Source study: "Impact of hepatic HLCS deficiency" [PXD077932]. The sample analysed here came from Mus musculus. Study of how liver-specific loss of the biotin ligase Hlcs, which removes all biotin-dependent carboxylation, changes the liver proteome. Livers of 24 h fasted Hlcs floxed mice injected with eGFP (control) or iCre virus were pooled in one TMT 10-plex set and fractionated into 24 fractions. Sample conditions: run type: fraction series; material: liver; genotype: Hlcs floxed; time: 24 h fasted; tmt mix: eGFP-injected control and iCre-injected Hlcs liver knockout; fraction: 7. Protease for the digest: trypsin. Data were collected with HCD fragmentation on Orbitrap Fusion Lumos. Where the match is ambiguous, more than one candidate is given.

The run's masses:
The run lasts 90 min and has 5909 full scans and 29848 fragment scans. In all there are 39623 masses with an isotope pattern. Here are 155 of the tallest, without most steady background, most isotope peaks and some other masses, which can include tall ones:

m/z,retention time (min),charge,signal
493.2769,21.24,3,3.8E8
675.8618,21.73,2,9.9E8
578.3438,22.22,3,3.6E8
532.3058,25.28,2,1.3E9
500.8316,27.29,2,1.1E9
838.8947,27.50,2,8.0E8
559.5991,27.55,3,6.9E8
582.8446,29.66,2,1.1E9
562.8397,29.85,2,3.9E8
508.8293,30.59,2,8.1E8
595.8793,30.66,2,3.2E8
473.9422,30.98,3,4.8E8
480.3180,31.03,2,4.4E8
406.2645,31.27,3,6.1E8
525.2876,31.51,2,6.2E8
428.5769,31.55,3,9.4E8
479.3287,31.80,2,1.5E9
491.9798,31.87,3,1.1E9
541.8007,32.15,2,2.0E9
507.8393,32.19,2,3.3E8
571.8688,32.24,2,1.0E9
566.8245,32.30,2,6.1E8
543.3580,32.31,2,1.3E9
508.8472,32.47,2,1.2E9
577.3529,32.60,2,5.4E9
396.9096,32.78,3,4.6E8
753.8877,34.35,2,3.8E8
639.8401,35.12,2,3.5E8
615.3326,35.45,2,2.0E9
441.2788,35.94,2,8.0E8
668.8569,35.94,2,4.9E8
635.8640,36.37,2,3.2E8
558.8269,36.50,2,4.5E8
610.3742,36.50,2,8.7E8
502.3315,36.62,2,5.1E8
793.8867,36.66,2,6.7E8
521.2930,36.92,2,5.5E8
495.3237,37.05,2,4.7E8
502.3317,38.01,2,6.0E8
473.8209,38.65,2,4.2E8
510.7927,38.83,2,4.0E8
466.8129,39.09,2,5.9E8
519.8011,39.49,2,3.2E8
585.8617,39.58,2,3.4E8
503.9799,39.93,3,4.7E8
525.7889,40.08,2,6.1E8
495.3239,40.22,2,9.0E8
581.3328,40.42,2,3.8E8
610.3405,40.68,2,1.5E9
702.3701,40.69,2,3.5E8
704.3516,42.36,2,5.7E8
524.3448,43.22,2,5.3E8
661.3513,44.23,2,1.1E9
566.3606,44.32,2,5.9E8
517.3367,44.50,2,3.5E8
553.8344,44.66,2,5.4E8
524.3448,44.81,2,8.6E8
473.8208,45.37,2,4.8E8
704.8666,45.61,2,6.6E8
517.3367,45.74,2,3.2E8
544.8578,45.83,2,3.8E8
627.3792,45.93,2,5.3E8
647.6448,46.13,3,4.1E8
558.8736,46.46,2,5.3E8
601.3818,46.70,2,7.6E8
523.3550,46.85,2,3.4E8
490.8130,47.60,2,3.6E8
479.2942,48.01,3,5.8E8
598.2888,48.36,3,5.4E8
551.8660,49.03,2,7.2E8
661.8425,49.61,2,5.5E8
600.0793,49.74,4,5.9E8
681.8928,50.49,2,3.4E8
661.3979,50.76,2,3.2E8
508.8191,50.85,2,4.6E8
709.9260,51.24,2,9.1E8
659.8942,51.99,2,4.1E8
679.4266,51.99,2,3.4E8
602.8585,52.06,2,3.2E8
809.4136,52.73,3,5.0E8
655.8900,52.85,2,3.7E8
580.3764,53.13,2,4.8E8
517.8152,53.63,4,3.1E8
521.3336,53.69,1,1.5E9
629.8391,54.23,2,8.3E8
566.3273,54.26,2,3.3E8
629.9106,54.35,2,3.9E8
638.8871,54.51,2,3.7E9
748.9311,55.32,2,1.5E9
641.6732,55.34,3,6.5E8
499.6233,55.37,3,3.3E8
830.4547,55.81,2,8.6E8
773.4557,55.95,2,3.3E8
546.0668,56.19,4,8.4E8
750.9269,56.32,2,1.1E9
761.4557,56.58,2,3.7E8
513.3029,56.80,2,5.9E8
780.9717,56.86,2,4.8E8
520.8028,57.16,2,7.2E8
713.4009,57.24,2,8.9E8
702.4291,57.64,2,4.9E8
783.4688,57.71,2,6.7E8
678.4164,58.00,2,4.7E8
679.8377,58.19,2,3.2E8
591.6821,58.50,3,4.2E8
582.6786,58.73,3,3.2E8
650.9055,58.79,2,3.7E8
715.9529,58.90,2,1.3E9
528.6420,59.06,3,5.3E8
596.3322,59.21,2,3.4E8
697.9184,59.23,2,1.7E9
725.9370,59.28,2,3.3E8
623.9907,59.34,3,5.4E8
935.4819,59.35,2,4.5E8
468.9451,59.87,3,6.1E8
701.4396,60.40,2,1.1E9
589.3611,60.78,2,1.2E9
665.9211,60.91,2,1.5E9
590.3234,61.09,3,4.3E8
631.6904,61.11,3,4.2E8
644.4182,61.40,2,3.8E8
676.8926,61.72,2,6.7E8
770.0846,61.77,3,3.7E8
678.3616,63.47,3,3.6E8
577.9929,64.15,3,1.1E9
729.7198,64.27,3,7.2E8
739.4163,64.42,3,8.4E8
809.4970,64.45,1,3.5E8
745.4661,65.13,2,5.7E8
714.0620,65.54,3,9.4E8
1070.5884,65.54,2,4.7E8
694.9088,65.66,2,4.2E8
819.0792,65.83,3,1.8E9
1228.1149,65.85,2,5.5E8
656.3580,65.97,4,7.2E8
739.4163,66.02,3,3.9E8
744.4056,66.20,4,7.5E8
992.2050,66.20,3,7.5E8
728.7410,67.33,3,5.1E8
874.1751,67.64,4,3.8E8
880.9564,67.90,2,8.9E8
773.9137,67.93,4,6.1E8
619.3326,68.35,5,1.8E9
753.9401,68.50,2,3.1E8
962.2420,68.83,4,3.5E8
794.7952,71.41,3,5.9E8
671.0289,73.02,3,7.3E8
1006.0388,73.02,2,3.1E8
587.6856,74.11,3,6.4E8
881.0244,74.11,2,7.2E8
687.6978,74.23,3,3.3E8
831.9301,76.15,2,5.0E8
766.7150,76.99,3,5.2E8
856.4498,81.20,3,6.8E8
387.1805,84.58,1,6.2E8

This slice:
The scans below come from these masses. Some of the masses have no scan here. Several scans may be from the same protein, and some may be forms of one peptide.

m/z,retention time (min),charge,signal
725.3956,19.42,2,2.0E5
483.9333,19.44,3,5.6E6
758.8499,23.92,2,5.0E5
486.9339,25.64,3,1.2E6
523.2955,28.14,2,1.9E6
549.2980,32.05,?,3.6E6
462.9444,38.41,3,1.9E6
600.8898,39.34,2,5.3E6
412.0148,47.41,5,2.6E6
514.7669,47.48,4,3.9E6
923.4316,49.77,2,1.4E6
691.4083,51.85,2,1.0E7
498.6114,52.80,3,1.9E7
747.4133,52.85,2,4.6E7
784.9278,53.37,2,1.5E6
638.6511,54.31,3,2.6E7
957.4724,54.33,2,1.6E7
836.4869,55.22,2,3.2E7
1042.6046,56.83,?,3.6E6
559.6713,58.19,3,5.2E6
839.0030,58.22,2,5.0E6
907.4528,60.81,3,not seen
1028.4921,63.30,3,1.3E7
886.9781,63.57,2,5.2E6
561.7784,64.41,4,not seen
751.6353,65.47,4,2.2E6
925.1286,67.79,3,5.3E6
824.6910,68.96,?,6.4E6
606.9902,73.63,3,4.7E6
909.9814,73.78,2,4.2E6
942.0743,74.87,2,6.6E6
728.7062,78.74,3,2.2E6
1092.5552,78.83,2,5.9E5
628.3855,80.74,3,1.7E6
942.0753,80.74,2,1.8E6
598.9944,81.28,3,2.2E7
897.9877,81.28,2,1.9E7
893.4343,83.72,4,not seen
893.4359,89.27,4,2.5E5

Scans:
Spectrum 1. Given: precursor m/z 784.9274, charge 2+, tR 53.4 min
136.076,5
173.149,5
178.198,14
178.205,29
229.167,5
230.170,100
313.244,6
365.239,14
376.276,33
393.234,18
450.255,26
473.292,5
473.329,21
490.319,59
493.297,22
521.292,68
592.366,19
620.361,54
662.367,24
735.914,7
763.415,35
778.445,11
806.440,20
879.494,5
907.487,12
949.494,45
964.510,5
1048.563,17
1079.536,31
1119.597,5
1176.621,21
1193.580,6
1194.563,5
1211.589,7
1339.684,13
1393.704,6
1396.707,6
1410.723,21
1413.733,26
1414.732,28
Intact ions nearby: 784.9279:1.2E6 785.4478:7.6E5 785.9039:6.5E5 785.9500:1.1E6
Call: [TMT6plex]-YGAVWTGDNK[TMT6plex]
Certainty: very high, 99%
Alternative assignments: none
Protein: Neutral alpha-glucosidase C (Ganc, Q8BVW0)
Ion assignments:
ion	m/z
whole tag	230.170
b3	521.292
y2	490.319
b4	620.361
y6	949.494
y5	763.415
y1	376.276
b8	1079.536
b2	450.255
y4	662.367
a3	493.297
y9	1176.621
b5	806.440
a4	592.366
b1	393.234
y7	1048.563
a1	365.239
b6	907.487
a5	778.445
b9	1193.580
y2-NH3	473.292
Y immonium	136.076
y8	1119.597
a6	879.494
b7	964.510

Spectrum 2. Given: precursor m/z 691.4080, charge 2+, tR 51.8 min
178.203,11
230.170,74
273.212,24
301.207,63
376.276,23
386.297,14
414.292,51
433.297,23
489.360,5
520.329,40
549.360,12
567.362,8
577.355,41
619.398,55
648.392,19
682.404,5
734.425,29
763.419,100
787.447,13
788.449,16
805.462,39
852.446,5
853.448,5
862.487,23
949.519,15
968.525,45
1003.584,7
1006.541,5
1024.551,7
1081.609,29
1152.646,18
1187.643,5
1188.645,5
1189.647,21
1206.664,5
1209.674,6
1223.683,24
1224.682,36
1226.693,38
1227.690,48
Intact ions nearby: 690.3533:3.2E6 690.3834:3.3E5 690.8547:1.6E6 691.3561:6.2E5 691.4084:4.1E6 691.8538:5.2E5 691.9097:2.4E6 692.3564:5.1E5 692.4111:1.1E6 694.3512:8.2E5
Call: [TMT6plex]-ALYADVSGK[TMT6plex]
Certainty: very high, 99%
Alternative assignments: none
Protein: Translocon-associated protein subunit delta (Ssr4, Q62186)
Ion assignments:
ion	m/z
b5	763.419
whole tag	230.170
b1	301.207
y4	619.398
b2	414.292
y7	968.525
b3	577.355
y3	520.329
y6	805.462
y8	1081.609
y5	734.425
a1	273.212
b6	862.487
y2	433.297
y1	376.276
b4	648.392
b7	949.519
a2	386.297
y6-H2O	787.447
a3	549.360
b8	1006.541
prec-H2O²⁺	682.404

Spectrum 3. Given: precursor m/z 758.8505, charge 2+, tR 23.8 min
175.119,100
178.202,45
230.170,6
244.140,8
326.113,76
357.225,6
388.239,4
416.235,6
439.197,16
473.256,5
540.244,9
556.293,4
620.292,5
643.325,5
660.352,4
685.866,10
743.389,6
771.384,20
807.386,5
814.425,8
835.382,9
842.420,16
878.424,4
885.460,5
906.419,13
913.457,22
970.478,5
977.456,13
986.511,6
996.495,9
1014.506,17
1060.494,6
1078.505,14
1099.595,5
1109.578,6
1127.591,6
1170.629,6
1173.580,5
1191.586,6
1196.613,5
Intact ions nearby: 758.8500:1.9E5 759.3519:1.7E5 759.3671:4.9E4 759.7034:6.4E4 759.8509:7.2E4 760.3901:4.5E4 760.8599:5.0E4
Call: [TMT6plex]-GEGM[Oxidation]SQAATIC[Trioxidation]R
Certainty: high, 90%
Alternative assignments: none
Protein: Fumarylacetoacetase (Fah, P35505)
Ion assignments:
ion	m/z
y1	175.119
y2	326.113
b8-CH4SO	913.457
b6-CH4SO	771.384
b9-CH4SO	1014.506
b7-CH4SO	842.420
y3	439.197
b9	1078.505
b7	906.419
b8	977.456
y4	540.244
b6	835.382
whole tag	230.170
b10-CH4SO	1127.591
b2	416.235
b9-H2O	1060.494
b10	1191.586
b5-CH4SO	643.325
a6	807.386
b10-H2O	1173.580
b4	620.292
b3	473.256
b4-CH4SO	556.293
a2	388.239
a7	878.424

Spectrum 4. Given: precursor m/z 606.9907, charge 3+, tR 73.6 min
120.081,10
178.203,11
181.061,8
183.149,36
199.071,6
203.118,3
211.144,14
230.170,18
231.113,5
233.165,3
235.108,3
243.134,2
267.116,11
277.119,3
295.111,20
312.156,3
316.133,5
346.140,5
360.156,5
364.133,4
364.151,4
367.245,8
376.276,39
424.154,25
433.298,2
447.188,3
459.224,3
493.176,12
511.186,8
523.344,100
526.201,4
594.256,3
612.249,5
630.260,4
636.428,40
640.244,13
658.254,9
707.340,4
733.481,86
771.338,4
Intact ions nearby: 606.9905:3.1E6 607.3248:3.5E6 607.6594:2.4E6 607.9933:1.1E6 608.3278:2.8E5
Call: M[Oxidation]FESFIESVPLFK[TMT6plex]
Certainty: very high, 99%
Alternative assignments: none
Protein: cAMP-dependent protein kinase type II-alpha regulatory subunit (Prkar2a, P12367)
Ion assignments:
ion	m/z
y2	523.344
y4	733.481
y3	636.428
y1	376.276
internal PL-CO	183.149
b3	424.154
b2	295.111
whole tag	230.170
internal PL	211.144
b5-H2O	640.244
b4-H2O	493.176
a2	267.116
F immonium	120.081
b5	658.254
b4	511.186
y4²⁺	367.245
internal FES-H2O	346.140
b3-CH4SO	360.156
b2-CH4SO	231.113
b6	771.338
a5	630.260
internal FES	364.151
b6-CH4SO	707.340
internal FE	277.119
b5-CH4SO	594.256
internal SF	235.108
b4-CH4SO	447.188
internal IE	243.134

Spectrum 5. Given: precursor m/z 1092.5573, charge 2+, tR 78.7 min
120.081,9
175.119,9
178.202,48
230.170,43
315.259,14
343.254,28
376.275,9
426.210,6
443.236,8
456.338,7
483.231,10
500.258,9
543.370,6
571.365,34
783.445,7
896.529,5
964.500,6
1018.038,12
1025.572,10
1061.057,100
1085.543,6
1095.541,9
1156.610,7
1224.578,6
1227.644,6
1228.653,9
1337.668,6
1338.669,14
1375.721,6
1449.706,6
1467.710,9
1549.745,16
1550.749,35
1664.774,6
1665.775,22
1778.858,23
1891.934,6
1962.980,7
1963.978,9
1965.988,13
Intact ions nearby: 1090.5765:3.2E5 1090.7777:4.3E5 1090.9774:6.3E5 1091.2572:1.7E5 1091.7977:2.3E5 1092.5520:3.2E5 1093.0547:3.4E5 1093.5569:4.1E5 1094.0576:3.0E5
Call: [TMT6plex]-LLDM[Oxidation]ELEMAFFVGPGNR
Certainty: very high, 99%
Alternative assignments: none
Protein: Fumarylacetoacetase (Fah, P35505)
Ion assignments:
ion	m/z
whole tag	230.170
b3	571.365
b1	343.254
y14-CH4SO	1549.745
a1	315.259
b7-CH4SO	1025.572
y5-NH3	483.231
y5	500.258
y1	175.119
y10	1095.541
F immonium	120.081
y4	443.236
b2	456.338
b8-CH4SO	1156.610
b5-CH4SO	783.445
a3	543.370
b9-CH4SO	1227.644
y15-CH4SO	1664.774
y4-NH3	426.210
y11	1224.578
y12	1337.668
y9	964.500
b6-CH4SO	896.529

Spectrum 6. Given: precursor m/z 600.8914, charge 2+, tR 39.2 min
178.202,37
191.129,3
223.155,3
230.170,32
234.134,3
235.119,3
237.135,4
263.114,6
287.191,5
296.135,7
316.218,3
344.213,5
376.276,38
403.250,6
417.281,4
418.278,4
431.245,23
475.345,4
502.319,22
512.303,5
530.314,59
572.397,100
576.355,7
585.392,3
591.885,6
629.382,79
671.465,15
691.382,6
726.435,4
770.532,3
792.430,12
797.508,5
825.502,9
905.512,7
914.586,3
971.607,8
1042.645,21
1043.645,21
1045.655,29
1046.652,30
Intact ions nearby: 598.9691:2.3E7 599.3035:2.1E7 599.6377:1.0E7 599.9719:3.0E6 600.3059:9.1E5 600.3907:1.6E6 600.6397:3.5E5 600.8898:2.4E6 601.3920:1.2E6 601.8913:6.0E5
Call: [TMT6plex]-GGSVVPVK[TMT6plex]
Certainty: very high, 99%
Alternative assignments: none
Protein: Neutral alpha-glucosidase C (Ganc, Q8BVW0)
Ion assignments:
ion	m/z
y3	572.397
b5	629.382
b4	530.314
y1	376.276
whole tag	230.170
b3	431.245
a4	502.319
y4	671.465
b7	825.502
a3	403.250
prec-H2O²⁺	591.885
b2	344.213
a7	797.508
b4-H2O	512.303
b1	287.191
b6	726.435
y2	475.345
y7	914.586
y5	770.532
a2	316.218

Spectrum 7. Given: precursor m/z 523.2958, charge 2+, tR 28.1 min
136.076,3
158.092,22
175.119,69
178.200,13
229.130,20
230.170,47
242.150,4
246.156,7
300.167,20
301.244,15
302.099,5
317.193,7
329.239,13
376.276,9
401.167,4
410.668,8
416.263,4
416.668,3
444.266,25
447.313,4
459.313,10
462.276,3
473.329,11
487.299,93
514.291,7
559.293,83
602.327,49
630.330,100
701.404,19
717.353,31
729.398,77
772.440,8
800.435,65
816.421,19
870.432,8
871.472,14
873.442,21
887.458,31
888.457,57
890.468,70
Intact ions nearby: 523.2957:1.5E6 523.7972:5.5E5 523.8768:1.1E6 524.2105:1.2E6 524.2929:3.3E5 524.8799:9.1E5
Call: [TMT6plex]-VDDAVAAR
Certainty: very high, 99%
Alternative assignments: none
Protein: Transmembrane protein 141 (Tmem141, A2AJB2)
Ion assignments:
ion	m/z
b4	630.330
y5	487.299
b3	559.293
b5	729.398
y1	175.119
b6	800.435
y6	602.327
whole tag	230.170
y7	717.353
b2	444.266
y1-NH3	158.092
y2-NH3	229.130
y3-NH3	300.167
a5	701.404
a1	301.244
b7	871.472
b1	329.239
a6	772.440
y3	317.193
y2	246.156
prec-H2O²⁺	514.291
internal DDA	302.099
internal AVA	242.150
internal DDAV	401.167
y4	416.263

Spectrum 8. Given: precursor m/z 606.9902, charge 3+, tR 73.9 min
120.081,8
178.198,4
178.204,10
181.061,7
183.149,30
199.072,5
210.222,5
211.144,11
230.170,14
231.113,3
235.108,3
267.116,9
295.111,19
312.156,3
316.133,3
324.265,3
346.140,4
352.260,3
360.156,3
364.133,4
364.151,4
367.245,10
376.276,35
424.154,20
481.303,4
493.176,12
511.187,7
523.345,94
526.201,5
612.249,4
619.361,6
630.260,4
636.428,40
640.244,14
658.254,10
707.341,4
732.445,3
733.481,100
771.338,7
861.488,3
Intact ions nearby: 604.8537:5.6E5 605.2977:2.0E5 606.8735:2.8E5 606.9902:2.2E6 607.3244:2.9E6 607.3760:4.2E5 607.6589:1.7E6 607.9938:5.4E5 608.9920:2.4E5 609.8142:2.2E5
Same precursor as scan 4 and at about the same time. Shared peaks include that scan's b4, b5, b6, y1, y2, y3, y4 and y4²⁺.
Call: M[Oxidation]FESFIESVPLFK[TMT6plex]
Certainty: very high, 99%
Alternative assignments: none
Protein: cAMP-dependent protein kinase type II-alpha regulatory subunit (Prkar2a, P12367)
Ion assignments:
ion	m/z
y4	733.481
y2	523.345
y3	636.428
y1	376.276
internal PL-CO	183.149
b3	424.154
b2	295.111
b5-H2O	640.244
whole tag	230.170
b4-H2O	493.176
internal PL	211.144
b5	658.254
y4²⁺	367.245
a2	267.116
F immonium	120.081
b4	511.187
b6	771.338
a5	630.260
internal FES-H2O	346.140
internal FES	364.151
b6-CH4SO	707.341
internal SF	235.108
b3-CH4SO	360.156
b2-CH4SO	231.113

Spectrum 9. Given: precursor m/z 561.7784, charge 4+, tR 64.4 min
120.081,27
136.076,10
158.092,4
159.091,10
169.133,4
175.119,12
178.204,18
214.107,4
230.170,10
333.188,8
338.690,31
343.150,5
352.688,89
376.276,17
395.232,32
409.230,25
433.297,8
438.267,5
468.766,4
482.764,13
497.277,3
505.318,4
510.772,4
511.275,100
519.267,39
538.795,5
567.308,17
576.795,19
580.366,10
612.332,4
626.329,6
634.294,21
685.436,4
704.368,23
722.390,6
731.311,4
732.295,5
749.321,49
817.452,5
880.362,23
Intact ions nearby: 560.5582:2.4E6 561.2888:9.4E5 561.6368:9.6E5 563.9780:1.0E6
Call: [TMT6plex]-AHEHIFGMVLMN[Deamidated]DWSAR
Certainty: very high, 99%
Alternative assignments: none
Protein: Fumarylacetoacetase (Fah, P35505)
Ion assignments:
ion	m/z
b7²⁺	511.275
b4²⁺	352.688
y6	749.321
y4	519.267
F immonium	120.081
b5²⁺	409.230
b4	704.368
y7	880.362
y5	634.294
b8²⁺	576.795
b3	567.308
b6²⁺	482.764
y1	175.119
W immonium	159.091
whole tag	230.170
y3	333.188
b9²⁺	626.329
b2	438.267
y6-NH3	732.295
b5	817.452
y1-NH3	158.092
y6-H2O	731.311

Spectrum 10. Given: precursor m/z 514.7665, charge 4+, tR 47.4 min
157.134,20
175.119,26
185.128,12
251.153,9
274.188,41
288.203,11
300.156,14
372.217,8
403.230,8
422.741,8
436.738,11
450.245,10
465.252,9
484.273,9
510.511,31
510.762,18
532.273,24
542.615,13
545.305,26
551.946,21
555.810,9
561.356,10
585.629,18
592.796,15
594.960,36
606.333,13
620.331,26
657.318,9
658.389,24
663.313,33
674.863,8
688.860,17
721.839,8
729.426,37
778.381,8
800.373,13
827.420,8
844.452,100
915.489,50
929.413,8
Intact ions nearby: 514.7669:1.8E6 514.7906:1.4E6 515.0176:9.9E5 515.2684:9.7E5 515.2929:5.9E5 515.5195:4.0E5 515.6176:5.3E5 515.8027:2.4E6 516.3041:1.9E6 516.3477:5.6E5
Call: [TMT6plex]-DRLEEVREHMEEVR
Certainty: very high, 99%
Alternative assignments: none
Protein: Apolipoprotein E (Apoe, P08226)
Ion assignments:
ion	m/z
y2	274.188
b12³⁺	594.960
y5	663.313
prec-NH3⁴⁺	510.511
b8-NH3²⁺	620.331
y1	175.119
y4	532.273
b11³⁺	551.946
prec-NH3⁴⁺ 13C	510.762
b9-NH3²⁺	688.860
y9²⁺	592.796
y6	800.373
b5²⁺	436.738
b7-NH3²⁺	555.810
b2-NH3	484.273
b2²⁺	251.153
y10²⁺	657.318
b9³⁺	465.252
y12²⁺	778.381
y11²⁺	721.839
y3	403.230
b4²⁺	372.217
y7	929.413
b11²⁺	827.420

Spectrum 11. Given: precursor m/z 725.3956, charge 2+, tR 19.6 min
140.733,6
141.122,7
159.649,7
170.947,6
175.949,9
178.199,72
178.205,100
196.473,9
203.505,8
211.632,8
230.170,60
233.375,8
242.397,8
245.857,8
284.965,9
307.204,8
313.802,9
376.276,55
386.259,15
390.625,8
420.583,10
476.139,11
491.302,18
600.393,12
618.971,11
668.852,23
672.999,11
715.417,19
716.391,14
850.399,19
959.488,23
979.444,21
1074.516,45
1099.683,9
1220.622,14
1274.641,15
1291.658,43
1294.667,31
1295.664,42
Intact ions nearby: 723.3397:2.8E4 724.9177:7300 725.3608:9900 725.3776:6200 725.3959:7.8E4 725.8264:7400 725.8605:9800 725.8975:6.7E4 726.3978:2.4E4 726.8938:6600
Call: IK[TMT6plex]EDEDDK[TMT6plex]
Certainty: very high, 99%
Alternative assignments: none
Protein: Endoplasmin (Hsp90b1, P08113)
Ion assignments:
ion	m/z
whole tag	230.170
y1	376.276
b7	1074.516
b6	959.488
y7²⁺	668.852
y6	979.444
b4	715.417
y5	850.399
y2	491.302
prec-H2O²⁺	716.391
b3	600.393

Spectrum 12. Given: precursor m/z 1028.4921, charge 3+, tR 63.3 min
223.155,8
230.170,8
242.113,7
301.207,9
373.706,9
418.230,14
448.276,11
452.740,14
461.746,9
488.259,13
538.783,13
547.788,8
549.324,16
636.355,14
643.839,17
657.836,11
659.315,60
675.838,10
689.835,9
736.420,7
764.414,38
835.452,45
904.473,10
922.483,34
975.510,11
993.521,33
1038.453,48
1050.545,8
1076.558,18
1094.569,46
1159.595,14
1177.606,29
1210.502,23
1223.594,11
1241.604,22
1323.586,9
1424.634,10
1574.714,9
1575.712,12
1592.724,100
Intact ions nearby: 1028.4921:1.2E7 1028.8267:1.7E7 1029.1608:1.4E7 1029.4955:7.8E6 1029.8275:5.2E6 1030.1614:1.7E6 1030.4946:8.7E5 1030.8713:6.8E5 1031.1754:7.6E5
Call: [TMT6plex]-AFTSQASATM[Oxidation]HLPATIGDYTDFYSSR
Certainty: very high, 99%
Alternative assignments: none
Protein: Fumarylacetoacetase (Fah, P35505)
Ion assignments:
ion	m/z
y14	1592.724
y5	659.315
y8	1038.453
b9	1094.569
b6	835.452
b5	764.414
b7	922.483
b8	993.521
b10-CH4SO	1177.606
y10	1210.502
b10	1241.604
b9-H2O	1076.558
b3	549.324
b4	636.355
y14-H2O 13C	1575.712
b2	448.276
b8-H2O	975.510
b10-H2O	1223.594
b7-H2O	904.473
y12	1424.634
b11²⁺	689.835
y11	1323.586
y14-H2O	1574.714
b1	301.207
whole tag	230.170
a5	736.420

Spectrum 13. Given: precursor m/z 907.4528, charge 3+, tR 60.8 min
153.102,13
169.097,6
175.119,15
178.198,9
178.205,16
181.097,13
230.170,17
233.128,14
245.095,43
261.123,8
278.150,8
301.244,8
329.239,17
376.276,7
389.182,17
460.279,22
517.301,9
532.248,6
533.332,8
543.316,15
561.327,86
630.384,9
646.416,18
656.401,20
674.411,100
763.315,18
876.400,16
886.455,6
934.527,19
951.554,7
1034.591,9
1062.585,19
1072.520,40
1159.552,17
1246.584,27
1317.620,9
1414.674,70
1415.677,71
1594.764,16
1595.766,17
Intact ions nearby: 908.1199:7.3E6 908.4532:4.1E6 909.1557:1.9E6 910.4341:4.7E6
Call: [TMT6plex]-VMTIPYQPM[Oxidation]PASSPVIC[Carbamidomethyl]AGGQDR
Certainty: very high, 99%
Alternative assignments: none
Protein: Poly(rC)-binding protein 1 (Pcbp1, P60335)
Ion assignments:
ion	m/z
b4	674.411
b3	561.327
y14 13C	1415.677
y14	1414.674
internal PM[Oxidation]	245.095
y10	1072.520
y12	1246.584
b2	460.279
b4-H2O	656.401
b6	934.527
b7	1062.585
y7	763.315
a4	646.416
y16-CH4SO 13C	1595.766
y11	1159.552
b1	329.239
internal PYQ	389.182
whole tag	230.170
y8	876.400
y16-CH4SO	1594.764
b3-H2O	543.316
y1	175.119
internal PY-CO	233.128
a7	1034.591
y13	1317.620
a3	533.332
internal PY	261.123
a1	301.244
internal PA	169.097
y5	532.248

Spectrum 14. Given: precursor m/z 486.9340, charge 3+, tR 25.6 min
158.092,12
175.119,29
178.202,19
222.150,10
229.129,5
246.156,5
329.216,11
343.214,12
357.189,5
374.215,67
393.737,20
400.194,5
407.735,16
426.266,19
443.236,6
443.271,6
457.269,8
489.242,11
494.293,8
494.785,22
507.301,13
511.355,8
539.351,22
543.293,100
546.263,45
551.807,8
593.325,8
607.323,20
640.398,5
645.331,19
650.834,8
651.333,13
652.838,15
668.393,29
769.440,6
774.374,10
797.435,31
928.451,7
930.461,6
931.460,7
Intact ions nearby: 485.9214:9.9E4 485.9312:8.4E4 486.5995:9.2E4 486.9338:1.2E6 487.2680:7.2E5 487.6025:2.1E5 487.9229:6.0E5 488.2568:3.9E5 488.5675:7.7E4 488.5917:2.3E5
Call: [TMT6plex]-GRLEEVGN[Deamidated]QAR
Certainty: very high, 99%
Alternative assignments: none
Protein: Apolipoprotein E (Apoe, P08226)
Ion assignments:
ion	m/z
b8²⁺	543.293
y3	374.215
y5	546.263
b5-NH3	797.435
y1	175.119
b4-NH3	668.393
b3-NH3	539.351
b9²⁺	607.323
y6	645.331
b2-NH3	426.266
b5²⁺	407.735
y1-NH3	158.092
b4²⁺	343.214
y4	489.242
b2²⁺	222.150
y7	774.374
b6²⁺	457.269
y2-NH3	229.129
y2	246.156
y3-NH3	357.189

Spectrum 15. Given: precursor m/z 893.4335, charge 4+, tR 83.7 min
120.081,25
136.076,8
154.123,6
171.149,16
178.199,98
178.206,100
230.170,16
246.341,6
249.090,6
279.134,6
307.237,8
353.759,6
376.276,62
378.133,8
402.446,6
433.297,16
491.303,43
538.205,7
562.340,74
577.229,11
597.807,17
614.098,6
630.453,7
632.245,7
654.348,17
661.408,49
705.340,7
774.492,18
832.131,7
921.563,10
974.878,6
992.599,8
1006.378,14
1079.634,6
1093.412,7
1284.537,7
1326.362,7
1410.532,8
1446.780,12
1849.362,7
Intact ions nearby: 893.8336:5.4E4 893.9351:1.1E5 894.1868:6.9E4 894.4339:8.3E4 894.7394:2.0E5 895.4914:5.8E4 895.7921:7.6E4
Call: M[Oxidation]TEAQEDGQSTSELIGQFGVGFYSAFLVADK[TMT6plex]
Certainty: very high, 99%
Alternative assignments: none
Protein: Endoplasmin (Hsp90b1, P08113)
Ion assignments:
ion	m/z
y3	562.340
y1	376.276
y4	661.408
y2	491.303
F immonium	120.081
y5	774.492
whole tag	230.170
b9	1006.378
y11	1446.780
b5	577.229
y6	921.563
y7	992.599
Y immonium	136.076
b3	378.133
b13	1410.532
b10	1093.412
b2	249.090
y8	1079.634

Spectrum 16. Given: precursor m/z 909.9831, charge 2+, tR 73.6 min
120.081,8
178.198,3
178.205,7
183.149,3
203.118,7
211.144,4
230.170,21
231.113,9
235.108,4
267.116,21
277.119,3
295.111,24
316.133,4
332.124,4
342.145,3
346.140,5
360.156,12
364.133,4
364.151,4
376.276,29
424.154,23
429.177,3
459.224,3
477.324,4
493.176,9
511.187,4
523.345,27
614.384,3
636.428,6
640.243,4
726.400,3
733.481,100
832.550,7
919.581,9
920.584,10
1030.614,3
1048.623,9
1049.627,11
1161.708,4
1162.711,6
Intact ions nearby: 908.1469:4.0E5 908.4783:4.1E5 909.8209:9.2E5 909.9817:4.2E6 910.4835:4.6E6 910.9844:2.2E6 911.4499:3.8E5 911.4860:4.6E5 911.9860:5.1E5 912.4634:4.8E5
Same neutral mass as scan 4, in a different charge state and at about the same time. Shared peaks include that scan's b2, b3, b4, y1, y2, y3 and y4.
Call: M[Oxidation]FESFIESVPLFK[TMT6plex]
Certainty: very high, 99%
Alternative assignments: none
Protein: cAMP-dependent protein kinase type II-alpha regulatory subunit (Prkar2a, P12367)
Ion assignments:
ion	m/z
y4	733.481
y1	376.276
y2	523.345
b2	295.111
b3	424.154
whole tag	230.170
a2	267.116
b3-CH4SO	360.156
y7 13C	1049.627
y6 13C	920.584
y6	919.581
b4-H2O	493.176
b2-CH4SO	231.113
y7	1048.623
F immonium	120.081
y5	832.550
y3	636.428
internal FES-H2O	346.140
internal PL	211.144
y8	1161.708
b4	511.187
internal SF	235.108
internal FES	364.151
b5-H2O	640.243
y7-H2O	1030.614
internal PL-CO	183.149
internal FE	277.119

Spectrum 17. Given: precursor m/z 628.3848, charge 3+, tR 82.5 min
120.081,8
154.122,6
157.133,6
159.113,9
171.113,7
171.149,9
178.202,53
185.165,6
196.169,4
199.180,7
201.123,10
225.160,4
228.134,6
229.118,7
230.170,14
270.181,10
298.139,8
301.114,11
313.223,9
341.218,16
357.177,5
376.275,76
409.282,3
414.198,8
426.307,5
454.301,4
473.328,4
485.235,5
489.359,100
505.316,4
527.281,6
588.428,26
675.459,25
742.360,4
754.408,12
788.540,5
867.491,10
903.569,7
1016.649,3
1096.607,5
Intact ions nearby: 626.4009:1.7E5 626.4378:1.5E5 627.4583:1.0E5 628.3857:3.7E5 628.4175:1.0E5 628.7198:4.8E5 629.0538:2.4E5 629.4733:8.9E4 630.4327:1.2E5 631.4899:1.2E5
Call: IGVAIGDQILDLSVIK[TMT6plex]
Certainty: very high, 99%
Alternative assignments: none
Protein: Fumarylacetoacetase (Fah, P35505)
Ion assignments:
ion	m/z
y2	489.359
y1	376.275
y3	588.428
y4	675.459
b4	341.218
whole tag	230.170
b8	754.408
internal GDQ	301.114
b3	270.181
internal LS	201.123
b9	867.491
a4	313.223
internal IGDQ	414.198
y6	903.569
internal LD	229.118
b2	171.113
internal GVA	228.134
a5	426.307
y5	788.540
internal DQI	357.177
b5	454.301
y7	1016.649

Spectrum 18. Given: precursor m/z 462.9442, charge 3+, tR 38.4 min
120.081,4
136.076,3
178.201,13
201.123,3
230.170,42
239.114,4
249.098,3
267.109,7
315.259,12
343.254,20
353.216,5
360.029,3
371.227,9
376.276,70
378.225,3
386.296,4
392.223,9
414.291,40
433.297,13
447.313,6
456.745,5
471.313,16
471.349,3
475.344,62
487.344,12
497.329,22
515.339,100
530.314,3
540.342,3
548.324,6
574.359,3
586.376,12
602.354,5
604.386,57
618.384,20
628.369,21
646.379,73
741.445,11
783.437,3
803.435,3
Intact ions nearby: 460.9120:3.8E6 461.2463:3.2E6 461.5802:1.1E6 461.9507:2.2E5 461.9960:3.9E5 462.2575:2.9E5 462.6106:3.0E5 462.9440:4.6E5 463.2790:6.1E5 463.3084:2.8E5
Call: [TMT6plex]-IATMHEVK[TMT6plex]
Certainty: very high, 99%
Alternative assignments: none
Protein: Elongation factor G, mitochondrial (Gfm1, Q8K0D5)
Ion assignments:
ion	m/z
b3	515.339
b4	646.379
y1	376.276
y2	475.344
y3	604.386
whole tag	230.170
b2	414.291
b3-H2O	497.329
b4-H2O	628.369
a4	618.384
b1	343.254
y3-H2O	586.376
a3	487.344
a1	315.259
y4	741.445
y4²⁺	371.227
b5²⁺	392.223
internal HE	267.109
b6²⁺	456.745
internal HE-CO	239.114
a2	386.296
b5	783.437
internal HE-H2O	249.098

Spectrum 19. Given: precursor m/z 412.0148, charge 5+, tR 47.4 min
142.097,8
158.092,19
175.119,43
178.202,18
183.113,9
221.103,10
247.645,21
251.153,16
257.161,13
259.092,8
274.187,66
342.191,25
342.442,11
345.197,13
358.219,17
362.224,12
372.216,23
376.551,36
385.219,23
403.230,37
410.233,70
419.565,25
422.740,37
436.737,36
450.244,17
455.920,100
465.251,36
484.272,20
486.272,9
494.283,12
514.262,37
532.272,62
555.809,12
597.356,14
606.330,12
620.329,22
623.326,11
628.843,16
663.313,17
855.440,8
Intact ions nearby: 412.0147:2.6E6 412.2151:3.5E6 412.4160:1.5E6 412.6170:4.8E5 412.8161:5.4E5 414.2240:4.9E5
Same neutral mass as scan 10, in a different charge state and at about the same time. Recurring here: scan 10's b4²⁺, b5²⁺, b9³⁺, y1, y2, y3, y4 and y5.
Call: [TMT6plex]-DRLEEVREHMEEVR
Certainty: very high, 99%
Alternative assignments: none
Protein: Apolipoprotein E (Apoe, P08226)
Ion assignments:
ion	m/z
y2	274.187
y4	532.272
y1	175.119
y3	403.230
y4-H2O	514.262
b7³⁺	376.551
b5²⁺	436.737
b9³⁺	465.251
b8³⁺	419.565
b4²⁺	372.216
y3-H2O	385.219
b8-NH3²⁺	620.329
b2-NH3	484.272
y1-NH3	158.092
y5	663.313
b2²⁺	251.153
b8²⁺	628.843
b3-NH3	597.356
y2-NH3	257.161
b1	345.197
b7-NH3²⁺	555.809
b6²⁺	486.272
internal EE	259.092
b5-NH3	855.440

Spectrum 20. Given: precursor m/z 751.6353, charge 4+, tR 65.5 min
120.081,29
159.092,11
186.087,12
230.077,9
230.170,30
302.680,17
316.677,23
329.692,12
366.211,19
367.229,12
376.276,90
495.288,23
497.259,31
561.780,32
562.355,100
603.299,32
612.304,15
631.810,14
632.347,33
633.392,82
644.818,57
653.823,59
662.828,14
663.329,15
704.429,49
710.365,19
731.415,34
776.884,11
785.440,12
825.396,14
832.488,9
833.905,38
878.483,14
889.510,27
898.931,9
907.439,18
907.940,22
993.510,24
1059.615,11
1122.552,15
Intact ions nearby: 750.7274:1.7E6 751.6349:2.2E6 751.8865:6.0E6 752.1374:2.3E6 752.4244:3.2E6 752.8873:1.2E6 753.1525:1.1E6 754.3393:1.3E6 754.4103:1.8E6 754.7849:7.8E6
Call: [TMT6plex]-HQHVFDETTLN[Deamidated]NFMGLGQAAWK[TMT6plex]
Certainty: high, 85%
Alternative assignments: [TMT6plex]-HQHVFDETTLNN[Deamidated]FMGLGQAAWK[TMT6plex] (very low, 10%)
The peaks do not settle the modification site.
Protein: Fumarylacetoacetase (Fah, P35505)
Ion assignments for the first candidate:
ion	m/z
y2	562.355
y1	376.276
y3	633.392
b9-H2O²⁺	653.823
y4	704.429
b12²⁺	833.905
b4	731.415
b3	632.347
b7²⁺	561.780
b8-H2O²⁺	603.299
b6²⁺	497.259
whole tag	230.170
F immonium	120.081
y6	889.510
b6	993.510
b3²⁺	316.677
b2	495.288
b13²⁺ 13C	907.940
b10-H2O²⁺	710.365
b4²⁺	366.211
b13²⁺	907.439
b9²⁺ 13C	663.329
b7	1122.552
b8²⁺	612.304
b5	878.483
b12-NH3²⁺	825.396
b9²⁺	662.828
internal GQ	186.087
b1	367.229
W immonium	159.092
y8	1059.615
b11²⁺	776.884
y5	832.488
internal N[Deamidated]N	230.077
b13-NH3²⁺	898.931

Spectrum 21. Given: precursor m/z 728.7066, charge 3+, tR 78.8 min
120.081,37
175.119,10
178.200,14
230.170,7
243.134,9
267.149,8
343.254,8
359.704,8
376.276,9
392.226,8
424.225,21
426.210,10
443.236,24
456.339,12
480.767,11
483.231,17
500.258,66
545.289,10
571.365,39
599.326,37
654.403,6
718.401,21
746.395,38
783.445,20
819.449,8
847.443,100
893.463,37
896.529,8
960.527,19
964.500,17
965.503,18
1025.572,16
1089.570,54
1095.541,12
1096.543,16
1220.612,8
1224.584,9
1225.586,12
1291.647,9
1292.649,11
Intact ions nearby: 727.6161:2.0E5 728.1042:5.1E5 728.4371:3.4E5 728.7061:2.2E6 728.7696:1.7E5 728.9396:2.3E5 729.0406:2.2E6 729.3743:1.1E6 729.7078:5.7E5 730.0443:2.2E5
The same neutral mass as scan 5, in a different charge state and at about the same time. Shared peaks include scan 5's b2, b3, y1, y4, y5, y9, y10 and y11.
Call: [TMT6plex]-LLDM[Oxidation]ELEMAFFVGPGNR
Certainty: very high, 99%
Alternative assignments: none
Protein: Fumarylacetoacetase (Fah, P35505)
Ion assignments:
ion	m/z
b5	847.443
y5	500.258
b7	1089.570
b3	571.365
y7	746.395
F immonium	120.081
y6	599.326
y8	893.463
y4	443.236
b4	718.401
b5-CH4SO	783.445
b6	960.527
y9 13C	965.503
y5-NH3	483.231
y9	964.500
b7-CH4SO	1025.572
y10 13C	1096.543
y11 13C	1225.586
y10	1095.541
b2	456.339
b9 13C	1292.649
y4-NH3	426.210
y1	175.119
b9	1291.647
y11	1224.584
internal EL	243.134
b6-CH4SO	896.529
b8	1220.612
b1	343.254
a5	819.449
whole tag	230.170
b4-CH4SO	654.403

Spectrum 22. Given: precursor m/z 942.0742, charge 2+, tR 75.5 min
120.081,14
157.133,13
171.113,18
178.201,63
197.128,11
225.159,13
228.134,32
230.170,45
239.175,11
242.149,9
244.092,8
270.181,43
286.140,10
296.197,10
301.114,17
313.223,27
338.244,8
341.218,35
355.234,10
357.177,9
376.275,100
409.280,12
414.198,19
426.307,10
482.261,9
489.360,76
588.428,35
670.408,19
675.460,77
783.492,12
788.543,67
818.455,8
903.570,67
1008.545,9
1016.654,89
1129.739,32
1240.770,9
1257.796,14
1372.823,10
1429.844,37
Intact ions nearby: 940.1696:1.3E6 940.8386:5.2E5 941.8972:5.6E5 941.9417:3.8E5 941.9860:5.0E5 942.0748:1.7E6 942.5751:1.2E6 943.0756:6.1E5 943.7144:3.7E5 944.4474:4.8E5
Same neutral mass as scan 17, at another charge, but 7 min earlier. The peaks in common include scan 17's b4, y1, y2, y3, y4, y5, y6 and y7.
Call: IGVAIGDQILDLSVIK[TMT6plex]
Certainty: very high, 99%
Alternative assignments: none
Protein: Fumarylacetoacetase (Fah, P35505)
Ion assignments:
ion	m/z
y1	376.275
y7	1016.654
y4	675.460
y2	489.360
y5	788.543
y6	903.570
whole tag	230.170
b3	270.181
y11	1429.844
y3	588.428
b4	341.218
internal GVA	228.134
y8	1129.739
a4	313.223
internal IGDQ	414.198
b2	171.113
internal GDQ	301.114
y9	1257.796
internal IGD	286.140
internal QIL	355.234
y10	1372.823
internal DQI	357.177
internal QI	242.149
y9-NH3	1240.770
internal DQ	244.092

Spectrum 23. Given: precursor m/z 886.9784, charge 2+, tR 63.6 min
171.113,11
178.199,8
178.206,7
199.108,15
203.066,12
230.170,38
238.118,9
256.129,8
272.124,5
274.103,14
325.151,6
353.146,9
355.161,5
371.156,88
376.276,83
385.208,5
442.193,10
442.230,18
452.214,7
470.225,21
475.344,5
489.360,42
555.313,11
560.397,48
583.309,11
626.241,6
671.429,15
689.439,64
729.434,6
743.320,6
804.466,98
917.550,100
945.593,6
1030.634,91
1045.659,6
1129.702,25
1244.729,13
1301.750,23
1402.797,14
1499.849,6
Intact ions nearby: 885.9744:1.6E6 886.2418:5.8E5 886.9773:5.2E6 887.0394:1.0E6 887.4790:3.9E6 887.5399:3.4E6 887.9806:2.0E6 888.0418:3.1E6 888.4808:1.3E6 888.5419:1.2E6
Call: SDAPTGDVLLDEALK[TMT6plex]
Certainty: very high, 99%
Alternative assignments: none
Protein: Golgi phosphoprotein 3 (Golph3, Q9CRA5)
Ion assignments:
ion	m/z
y6	917.550
y5	804.466
y7	1030.634
b4	371.156
y1	376.276
y4	689.439
y3	560.397
y2	489.360
whole tag	230.170
y8	1129.702
y10	1301.750
internal PTGDV	470.225
internal PT	199.108
y4-H2O	671.429
y11	1402.797
b3	274.103
y9	1244.729
b2	203.066
internal PT-CO	171.113
internal PTGDVL	583.309
b4-H2O	353.146
internal PTG-H2O	238.118
internal PTG	256.129
b8	743.320
y12	1499.849
b7-H2O	626.241
internal GDV	272.124
internal GDVL	385.208

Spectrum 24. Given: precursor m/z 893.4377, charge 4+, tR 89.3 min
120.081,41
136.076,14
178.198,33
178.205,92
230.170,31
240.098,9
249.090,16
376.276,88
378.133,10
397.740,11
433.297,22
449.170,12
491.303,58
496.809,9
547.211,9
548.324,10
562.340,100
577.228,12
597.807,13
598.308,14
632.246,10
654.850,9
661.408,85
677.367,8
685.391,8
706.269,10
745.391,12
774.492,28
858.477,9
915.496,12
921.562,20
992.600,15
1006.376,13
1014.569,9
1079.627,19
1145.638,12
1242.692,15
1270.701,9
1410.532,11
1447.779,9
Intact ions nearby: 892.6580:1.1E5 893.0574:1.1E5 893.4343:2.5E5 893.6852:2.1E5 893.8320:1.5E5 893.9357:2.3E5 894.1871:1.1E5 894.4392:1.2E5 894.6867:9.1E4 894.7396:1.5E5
Same precursor as scan 15, but 6 min later. The peaks in common include scan 15's y1, y2, y3, y4, y5, y6, y7 and y8.
Call: M[Oxidation]TEAQEDGQSTSELIGQFGVGFYSAFLVADK[TMT6plex]
Certainty: very high, 99%
Alternative assignments: none
Protein: Endoplasmin (Hsp90b1, P08113)
Ion assignments:
ion	m/z
y3	562.340
y1	376.276
y4	661.408
y2	491.303
F immonium	120.081
whole tag	230.170
y5	774.492
y6	921.562
y8	1079.627
b2	249.090
y7	992.600
y9	1242.692
Y immonium	136.076
b9	1006.376
b5	577.228
b4	449.170
b13	1410.532
b3	378.133
b6	706.269

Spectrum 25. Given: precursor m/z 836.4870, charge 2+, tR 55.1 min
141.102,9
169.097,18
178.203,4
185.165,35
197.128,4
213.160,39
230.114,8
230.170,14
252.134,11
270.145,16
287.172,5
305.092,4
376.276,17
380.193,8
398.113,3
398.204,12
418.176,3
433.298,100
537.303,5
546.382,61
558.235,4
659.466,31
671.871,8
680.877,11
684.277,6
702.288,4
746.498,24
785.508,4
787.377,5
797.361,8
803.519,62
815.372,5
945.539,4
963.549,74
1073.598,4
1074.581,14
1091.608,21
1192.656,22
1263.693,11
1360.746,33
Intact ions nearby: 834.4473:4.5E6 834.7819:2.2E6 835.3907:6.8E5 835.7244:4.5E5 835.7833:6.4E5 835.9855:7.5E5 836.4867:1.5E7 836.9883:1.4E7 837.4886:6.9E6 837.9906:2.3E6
Call: LVVPATQC[Carbamidomethyl]GSLIGK[TMT6plex]
Certainty: very high, 99%
Alternative assignments: none
Protein: Poly(rC)-binding protein 1 (Pcbp1, P60335)
Ion assignments:
ion	m/z
y2	433.298
y7	963.549
y6	803.519
y3	546.382
b2	213.160
a2	185.165
y11	1360.746
y4	659.466
y5	746.498
y9	1192.656
y8	1091.608
internal PA	169.097
y1	376.276
internal PAT	270.145
y8-NH3	1074.581
whole tag	230.170
internal PATQ	398.204
y10	1263.693
internal PAT-H2O	252.134
y11²⁺	680.877
internal PA-CO	141.102
internal TQ	230.114
y11-H2O²⁺	671.871
y8-H2O²⁺	537.303
internal C[Carbamidomethyl]GS	305.092
y7-H2O	945.539
internal PATQC[Carbamidomethyl]	558.235
y6-H2O	785.508
y8-H2O	1073.598
internal VP	197.128
internal C[Carbamidomethyl]GSL	418.176

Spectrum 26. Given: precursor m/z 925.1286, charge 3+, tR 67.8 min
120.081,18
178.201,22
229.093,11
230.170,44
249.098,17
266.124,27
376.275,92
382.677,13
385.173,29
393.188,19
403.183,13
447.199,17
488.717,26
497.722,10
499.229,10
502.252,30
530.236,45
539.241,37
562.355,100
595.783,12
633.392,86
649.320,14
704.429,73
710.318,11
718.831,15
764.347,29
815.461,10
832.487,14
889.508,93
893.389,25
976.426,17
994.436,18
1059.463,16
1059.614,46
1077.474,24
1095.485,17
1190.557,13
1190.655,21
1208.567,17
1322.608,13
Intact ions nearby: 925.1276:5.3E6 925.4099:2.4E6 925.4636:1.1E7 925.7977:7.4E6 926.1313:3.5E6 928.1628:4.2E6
Compared with scan 20, this peptide measures about 230.15 Da lighter. The peaks in common include that scan's y1, y2, y3, y4, y5, y6 and y8. Shifted by that mass, divided by the ion's charge: that scan's b12²⁺ to 718.831.
Call: HQHVFDETTLNNFMGLGQAAWK[TMT6plex]
Certainty: very high, 99%
Alternative assignments: none
Protein: Fumarylacetoacetase (Fah, P35505)
Ion assignments:
ion	m/z
y2	562.355
y6	889.508
y1	376.275
y3	633.392
y4	704.429
y8	1059.614
whole tag	230.170
b9-H2O²⁺	539.241
b4	502.252
b3-H2O	385.173
b6	764.347
b2	266.124
b8-H2O²⁺	488.717
b7	893.389
b9-H2O	1077.474
y9	1190.655
F immonium	120.081
b8	994.436
b2-NH3	249.098
b9	1095.485
b10	1208.567
b7²⁺	447.199
b8-H2O	976.426
b12²⁺	718.831
y5	832.487
b5	649.320
b3	403.183
b6²⁺	382.677
b11	1322.608
b10-H2O	1190.557
b10-H2O²⁺	595.783
internal NN	229.093
b12-NH3²⁺	710.318
y5-NH3	815.461
b8²⁺	497.722
internal HVFD	499.229

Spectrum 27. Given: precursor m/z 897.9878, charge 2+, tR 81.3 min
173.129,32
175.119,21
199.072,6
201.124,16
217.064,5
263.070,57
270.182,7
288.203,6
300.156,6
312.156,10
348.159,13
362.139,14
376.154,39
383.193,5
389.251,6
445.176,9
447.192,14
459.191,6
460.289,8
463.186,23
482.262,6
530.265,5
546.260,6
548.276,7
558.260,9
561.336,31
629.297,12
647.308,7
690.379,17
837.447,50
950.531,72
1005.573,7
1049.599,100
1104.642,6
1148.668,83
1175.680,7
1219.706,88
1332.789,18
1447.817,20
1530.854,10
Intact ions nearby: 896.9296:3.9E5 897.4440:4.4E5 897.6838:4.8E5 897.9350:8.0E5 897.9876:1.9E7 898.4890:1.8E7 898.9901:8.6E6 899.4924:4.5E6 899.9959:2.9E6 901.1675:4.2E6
Call: TVM[Oxidation]DLAVVLFETATLR
Certainty: very high, 99%
Alternative assignments: none
Protein: Endoplasmin (Hsp90b1, P08113)
Ion assignments:
ion	m/z
y9	1049.599
y11	1219.706
y10	1148.668
y8	950.531
internal M[Oxidation]D	263.070
y7	837.447
internal M[Oxidation]DL	376.154
a2	173.129
y5	561.336
b4	463.186
y1	175.119
y13	1447.817
y12	1332.789
y6	690.379
b2	201.124
internal M[Oxidation]DLA	447.192
internal VM[Oxidation]D	362.139
b3	348.159
b6-H2O	629.297
y14-CH4SO	1530.854
b4-H2O	445.176
b5-H2O	558.260
y4	460.289
b6	647.308
internal AVV	270.182
y3	389.251
internal DLA	300.156
y2	288.203

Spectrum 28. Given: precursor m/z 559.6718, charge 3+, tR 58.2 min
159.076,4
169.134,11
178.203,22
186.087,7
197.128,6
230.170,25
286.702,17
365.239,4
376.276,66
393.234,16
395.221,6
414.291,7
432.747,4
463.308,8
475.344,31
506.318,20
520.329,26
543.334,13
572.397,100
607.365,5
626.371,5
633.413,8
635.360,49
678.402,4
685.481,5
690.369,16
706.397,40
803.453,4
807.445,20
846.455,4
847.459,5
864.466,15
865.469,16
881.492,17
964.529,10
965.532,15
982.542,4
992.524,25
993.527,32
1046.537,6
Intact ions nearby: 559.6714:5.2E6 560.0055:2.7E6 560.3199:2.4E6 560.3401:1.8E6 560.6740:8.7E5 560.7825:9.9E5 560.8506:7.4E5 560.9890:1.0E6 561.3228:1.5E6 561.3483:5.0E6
Call: [TMT6plex]-YLEATGQLPVK[TMT6plex]
Certainty: very high, 99%
Alternative assignments: none
Protein: Elongation factor G, mitochondrial (Gfm1, Q8K0D5)
Ion assignments:
ion	m/z
y3	572.397
y1	376.276
b3	635.360
b4	706.397
y2	475.344
whole tag	230.170
b7	992.524
b2	506.318
b5	807.445
y3²⁺	286.702
b1	393.234
b6 13C	865.469
b6	864.466
internal PV-CO	169.134
a7	964.529
internal GQ	186.087
internal PV	197.128
y4	685.481
a3	607.365
a1	365.239
b6-H2O	846.455
a4	678.402
internal TG	159.076

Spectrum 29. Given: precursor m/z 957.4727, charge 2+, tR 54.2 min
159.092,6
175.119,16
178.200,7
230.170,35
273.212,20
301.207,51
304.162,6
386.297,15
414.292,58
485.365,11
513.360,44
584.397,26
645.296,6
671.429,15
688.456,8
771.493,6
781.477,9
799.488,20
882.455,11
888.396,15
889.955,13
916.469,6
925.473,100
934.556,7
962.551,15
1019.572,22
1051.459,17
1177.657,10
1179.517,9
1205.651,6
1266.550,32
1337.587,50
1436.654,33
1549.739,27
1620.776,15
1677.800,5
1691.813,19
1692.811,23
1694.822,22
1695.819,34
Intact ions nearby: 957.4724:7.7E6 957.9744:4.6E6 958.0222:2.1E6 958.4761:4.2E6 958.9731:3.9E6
Call: [TMT6plex]-ALVASQYGWSGNM[Oxidation]ER
Certainty: very high, 99%
Alternative assignments: none
Protein: Endoplasmin (Hsp90b1, P08113)
Ion assignments:
ion	m/z
prec-CH4SO²⁺	925.473
b2	414.292
b1	301.207
y12-CH4SO	1337.587
b3	513.360
whole tag	230.170
y13-CH4SO	1436.654
y11-CH4SO	1266.550
y14-CH4SO	1549.739
b4	584.397
b8	1019.572
b6	799.488
a1	273.212
y9-CH4SO	1051.459
y1	175.119
b5	671.429
a2	386.297
b7	962.551
y8-CH4SO	888.396
a3	485.365
a9	1177.657
b6-H2O	781.477
y10-CH4SO	1179.517
a7	934.556
a6	771.493
b9	1205.651
W immonium	159.092
y2	304.162
y6-CH4SO	645.296

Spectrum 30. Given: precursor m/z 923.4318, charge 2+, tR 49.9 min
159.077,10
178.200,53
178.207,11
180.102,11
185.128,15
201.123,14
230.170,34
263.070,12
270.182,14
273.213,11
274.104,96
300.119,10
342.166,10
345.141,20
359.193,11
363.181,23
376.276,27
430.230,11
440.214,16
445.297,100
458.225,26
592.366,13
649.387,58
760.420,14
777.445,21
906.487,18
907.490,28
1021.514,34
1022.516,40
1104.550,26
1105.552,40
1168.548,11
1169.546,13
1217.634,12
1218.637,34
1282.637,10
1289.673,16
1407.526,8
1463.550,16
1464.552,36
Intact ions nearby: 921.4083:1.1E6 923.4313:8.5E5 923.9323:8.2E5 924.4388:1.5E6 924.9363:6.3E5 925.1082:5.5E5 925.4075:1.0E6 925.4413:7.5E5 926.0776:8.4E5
Call: no confident match

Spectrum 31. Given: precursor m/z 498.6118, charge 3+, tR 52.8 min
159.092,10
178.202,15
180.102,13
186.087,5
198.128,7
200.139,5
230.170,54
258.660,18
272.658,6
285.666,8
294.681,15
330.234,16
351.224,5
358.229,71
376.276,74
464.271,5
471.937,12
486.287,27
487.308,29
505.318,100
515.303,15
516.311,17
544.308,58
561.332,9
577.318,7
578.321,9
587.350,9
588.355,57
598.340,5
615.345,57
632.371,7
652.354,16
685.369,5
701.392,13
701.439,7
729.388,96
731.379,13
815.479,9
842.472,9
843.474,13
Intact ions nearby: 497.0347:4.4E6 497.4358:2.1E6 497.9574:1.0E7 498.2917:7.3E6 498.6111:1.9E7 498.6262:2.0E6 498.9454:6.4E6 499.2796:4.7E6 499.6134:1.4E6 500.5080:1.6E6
Call: [TMT6plex]-QWANLM[Oxidation]EK[TMT6plex]
Certainty: very high, 99%
Alternative assignments: none
Protein: Apolipoprotein E (Apoe, P08226)
Ion assignments:
ion	m/z
y2	505.318
b4	729.388
y1	376.276
b1	358.229
b2	544.308
b3	615.345
y3-CH4SO	588.355
whole tag	230.170
y2-H2O	487.308
a2	516.311
y3	652.354
a1	330.234
a4	701.392
W immonium	159.092
y5-CH4SO	815.479
a3	587.350
b5	842.472
y4-CH4SO	701.439
internal AN	186.087

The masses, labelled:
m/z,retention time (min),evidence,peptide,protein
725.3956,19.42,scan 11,IK[TMT6plex]EDEDDK[TMT6plex],Hsp90b1
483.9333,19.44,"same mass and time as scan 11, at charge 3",IK[TMT6plex]EDEDDK[TMT6plex],Hsp90b1
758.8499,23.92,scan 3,[TMT6plex]-GEGM[Oxidation]SQAATIC[Trioxidation]R,Fah
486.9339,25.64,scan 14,[TMT6plex]-GRLEEVGN[Deamidated]QAR,Apoe
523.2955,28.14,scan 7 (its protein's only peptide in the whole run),[TMT6plex]-VDDAVAAR,Tmem141 (rests on one peptide)
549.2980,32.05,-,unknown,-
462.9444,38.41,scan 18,[TMT6plex]-IATMHEVK[TMT6plex],Gfm1
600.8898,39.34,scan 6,[TMT6plex]-GGSVVPVK[TMT6plex],Ganc
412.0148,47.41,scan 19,[TMT6plex]-DRLEEVREHMEEVR,Apoe
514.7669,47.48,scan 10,[TMT6plex]-DRLEEVREHMEEVR,Apoe
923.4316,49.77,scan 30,unknown,-
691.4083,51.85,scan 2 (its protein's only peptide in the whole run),[TMT6plex]-ALYADVSGK[TMT6plex],Ssr4 (rests on one peptide)
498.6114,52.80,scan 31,[TMT6plex]-QWANLM[Oxidation]EK[TMT6plex],Apoe
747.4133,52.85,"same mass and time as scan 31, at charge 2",[TMT6plex]-QWANLM[Oxidation]EK[TMT6plex],Apoe
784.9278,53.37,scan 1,[TMT6plex]-YGAVWTGDNK[TMT6plex],Ganc
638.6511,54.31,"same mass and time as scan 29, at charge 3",[TMT6plex]-ALVASQYGWSGNM[Oxidation]ER,Hsp90b1
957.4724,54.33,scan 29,[TMT6plex]-ALVASQYGWSGNM[Oxidation]ER,Hsp90b1
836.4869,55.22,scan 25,LVVPATQC[Carbamidomethyl]GSLIGK[TMT6plex],Pcbp1
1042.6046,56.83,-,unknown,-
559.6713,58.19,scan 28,[TMT6plex]-YLEATGQLPVK[TMT6plex],Gfm1
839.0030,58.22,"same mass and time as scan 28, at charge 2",[TMT6plex]-YLEATGQLPVK[TMT6plex],Gfm1
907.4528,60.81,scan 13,[TMT6plex]-VMTIPYQPM[Oxidation]PASSPVIC[Carbamidomethyl]AGGQDR,Pcbp1
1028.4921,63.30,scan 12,[TMT6plex]-AFTSQASATM[Oxidation]HLPATIGDYTDFYSSR,Fah
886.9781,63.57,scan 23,SDAPTGDVLLDEALK[TMT6plex],Golph3
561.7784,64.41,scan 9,[TMT6plex]-AHEHIFGMVLMN[Deamidated]DWSAR,Fah
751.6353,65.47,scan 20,[TMT6plex]-HQHVFDETTLN[Deamidated]NFMGLGQAAWK[TMT6plex] (site uncertain),Fah
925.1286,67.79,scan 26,HQHVFDETTLNNFMGLGQAAWK[TMT6plex],Fah
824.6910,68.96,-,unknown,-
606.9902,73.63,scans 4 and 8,M[Oxidation]FESFIESVPLFK[TMT6plex],Prkar2a
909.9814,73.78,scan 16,M[Oxidation]FESFIESVPLFK[TMT6plex],Prkar2a
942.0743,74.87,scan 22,IGVAIGDQILDLSVIK[TMT6plex],Fah
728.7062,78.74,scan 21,[TMT6plex]-LLDM[Oxidation]ELEMAFFVGPGNR,Fah
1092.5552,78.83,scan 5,[TMT6plex]-LLDM[Oxidation]ELEMAFFVGPGNR,Fah
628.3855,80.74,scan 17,IGVAIGDQILDLSVIK[TMT6plex],Fah
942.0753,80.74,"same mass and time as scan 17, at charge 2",IGVAIGDQILDLSVIK[TMT6plex],Fah
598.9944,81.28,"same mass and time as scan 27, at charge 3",TVM[Oxidation]DLAVVLFETATLR,Hsp90b1
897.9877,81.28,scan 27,TVM[Oxidation]DLAVVLFETATLR,Hsp90b1
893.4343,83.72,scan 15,M[Oxidation]TEAQEDGQSTSELIGQFGVGFYSAFLVADK[TMT6plex],Hsp90b1
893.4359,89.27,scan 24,M[Oxidation]TEAQEDGQSTSELIGQFGVGFYSAFLVADK[TMT6plex],Hsp90b1

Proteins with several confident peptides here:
- Scans 1 and 6: 2 peptides of Neutral alpha-glucosidase C (Ganc, Q8BVW0). These scans cover residues 564-573 and 759-766 of its 898 residues.
- Scans 3, 5, 9, 12, 17, 20, 21, 22 and 26: 6 peptides of Fumarylacetoacetase (Fah, P35505). These scans cover residues 32-47, 58-79, 106-131, 195-211, 221-237 and 305-316 of its 419 residues.
- Scans 10, 14, 19 and 31: 3 peptides of Apolipoprotein E (Apoe, P08226). These scans cover residues 226-250 and 285-292 of its 311 residues.
- Scans 11, 15, 24, 27 and 29: 4 peptides of Endoplasmin (Hsp90b1, P08113). These scans cover residues 178-208, 646-660 and 701-724 of its 802 residues.
- Scans 13 and 25: 2 peptides of Poly(rC)-binding protein 1 (Pcbp1, P60335). These scans cover residues 102-115 and 178-200 of its 356 residues.
- Scans 18 and 28: 2 peptides of Elongation factor G, mitochondrial (Gfm1, Q8K0D5). These scans cover residues 74-81 and 735-745 of its 751 residues.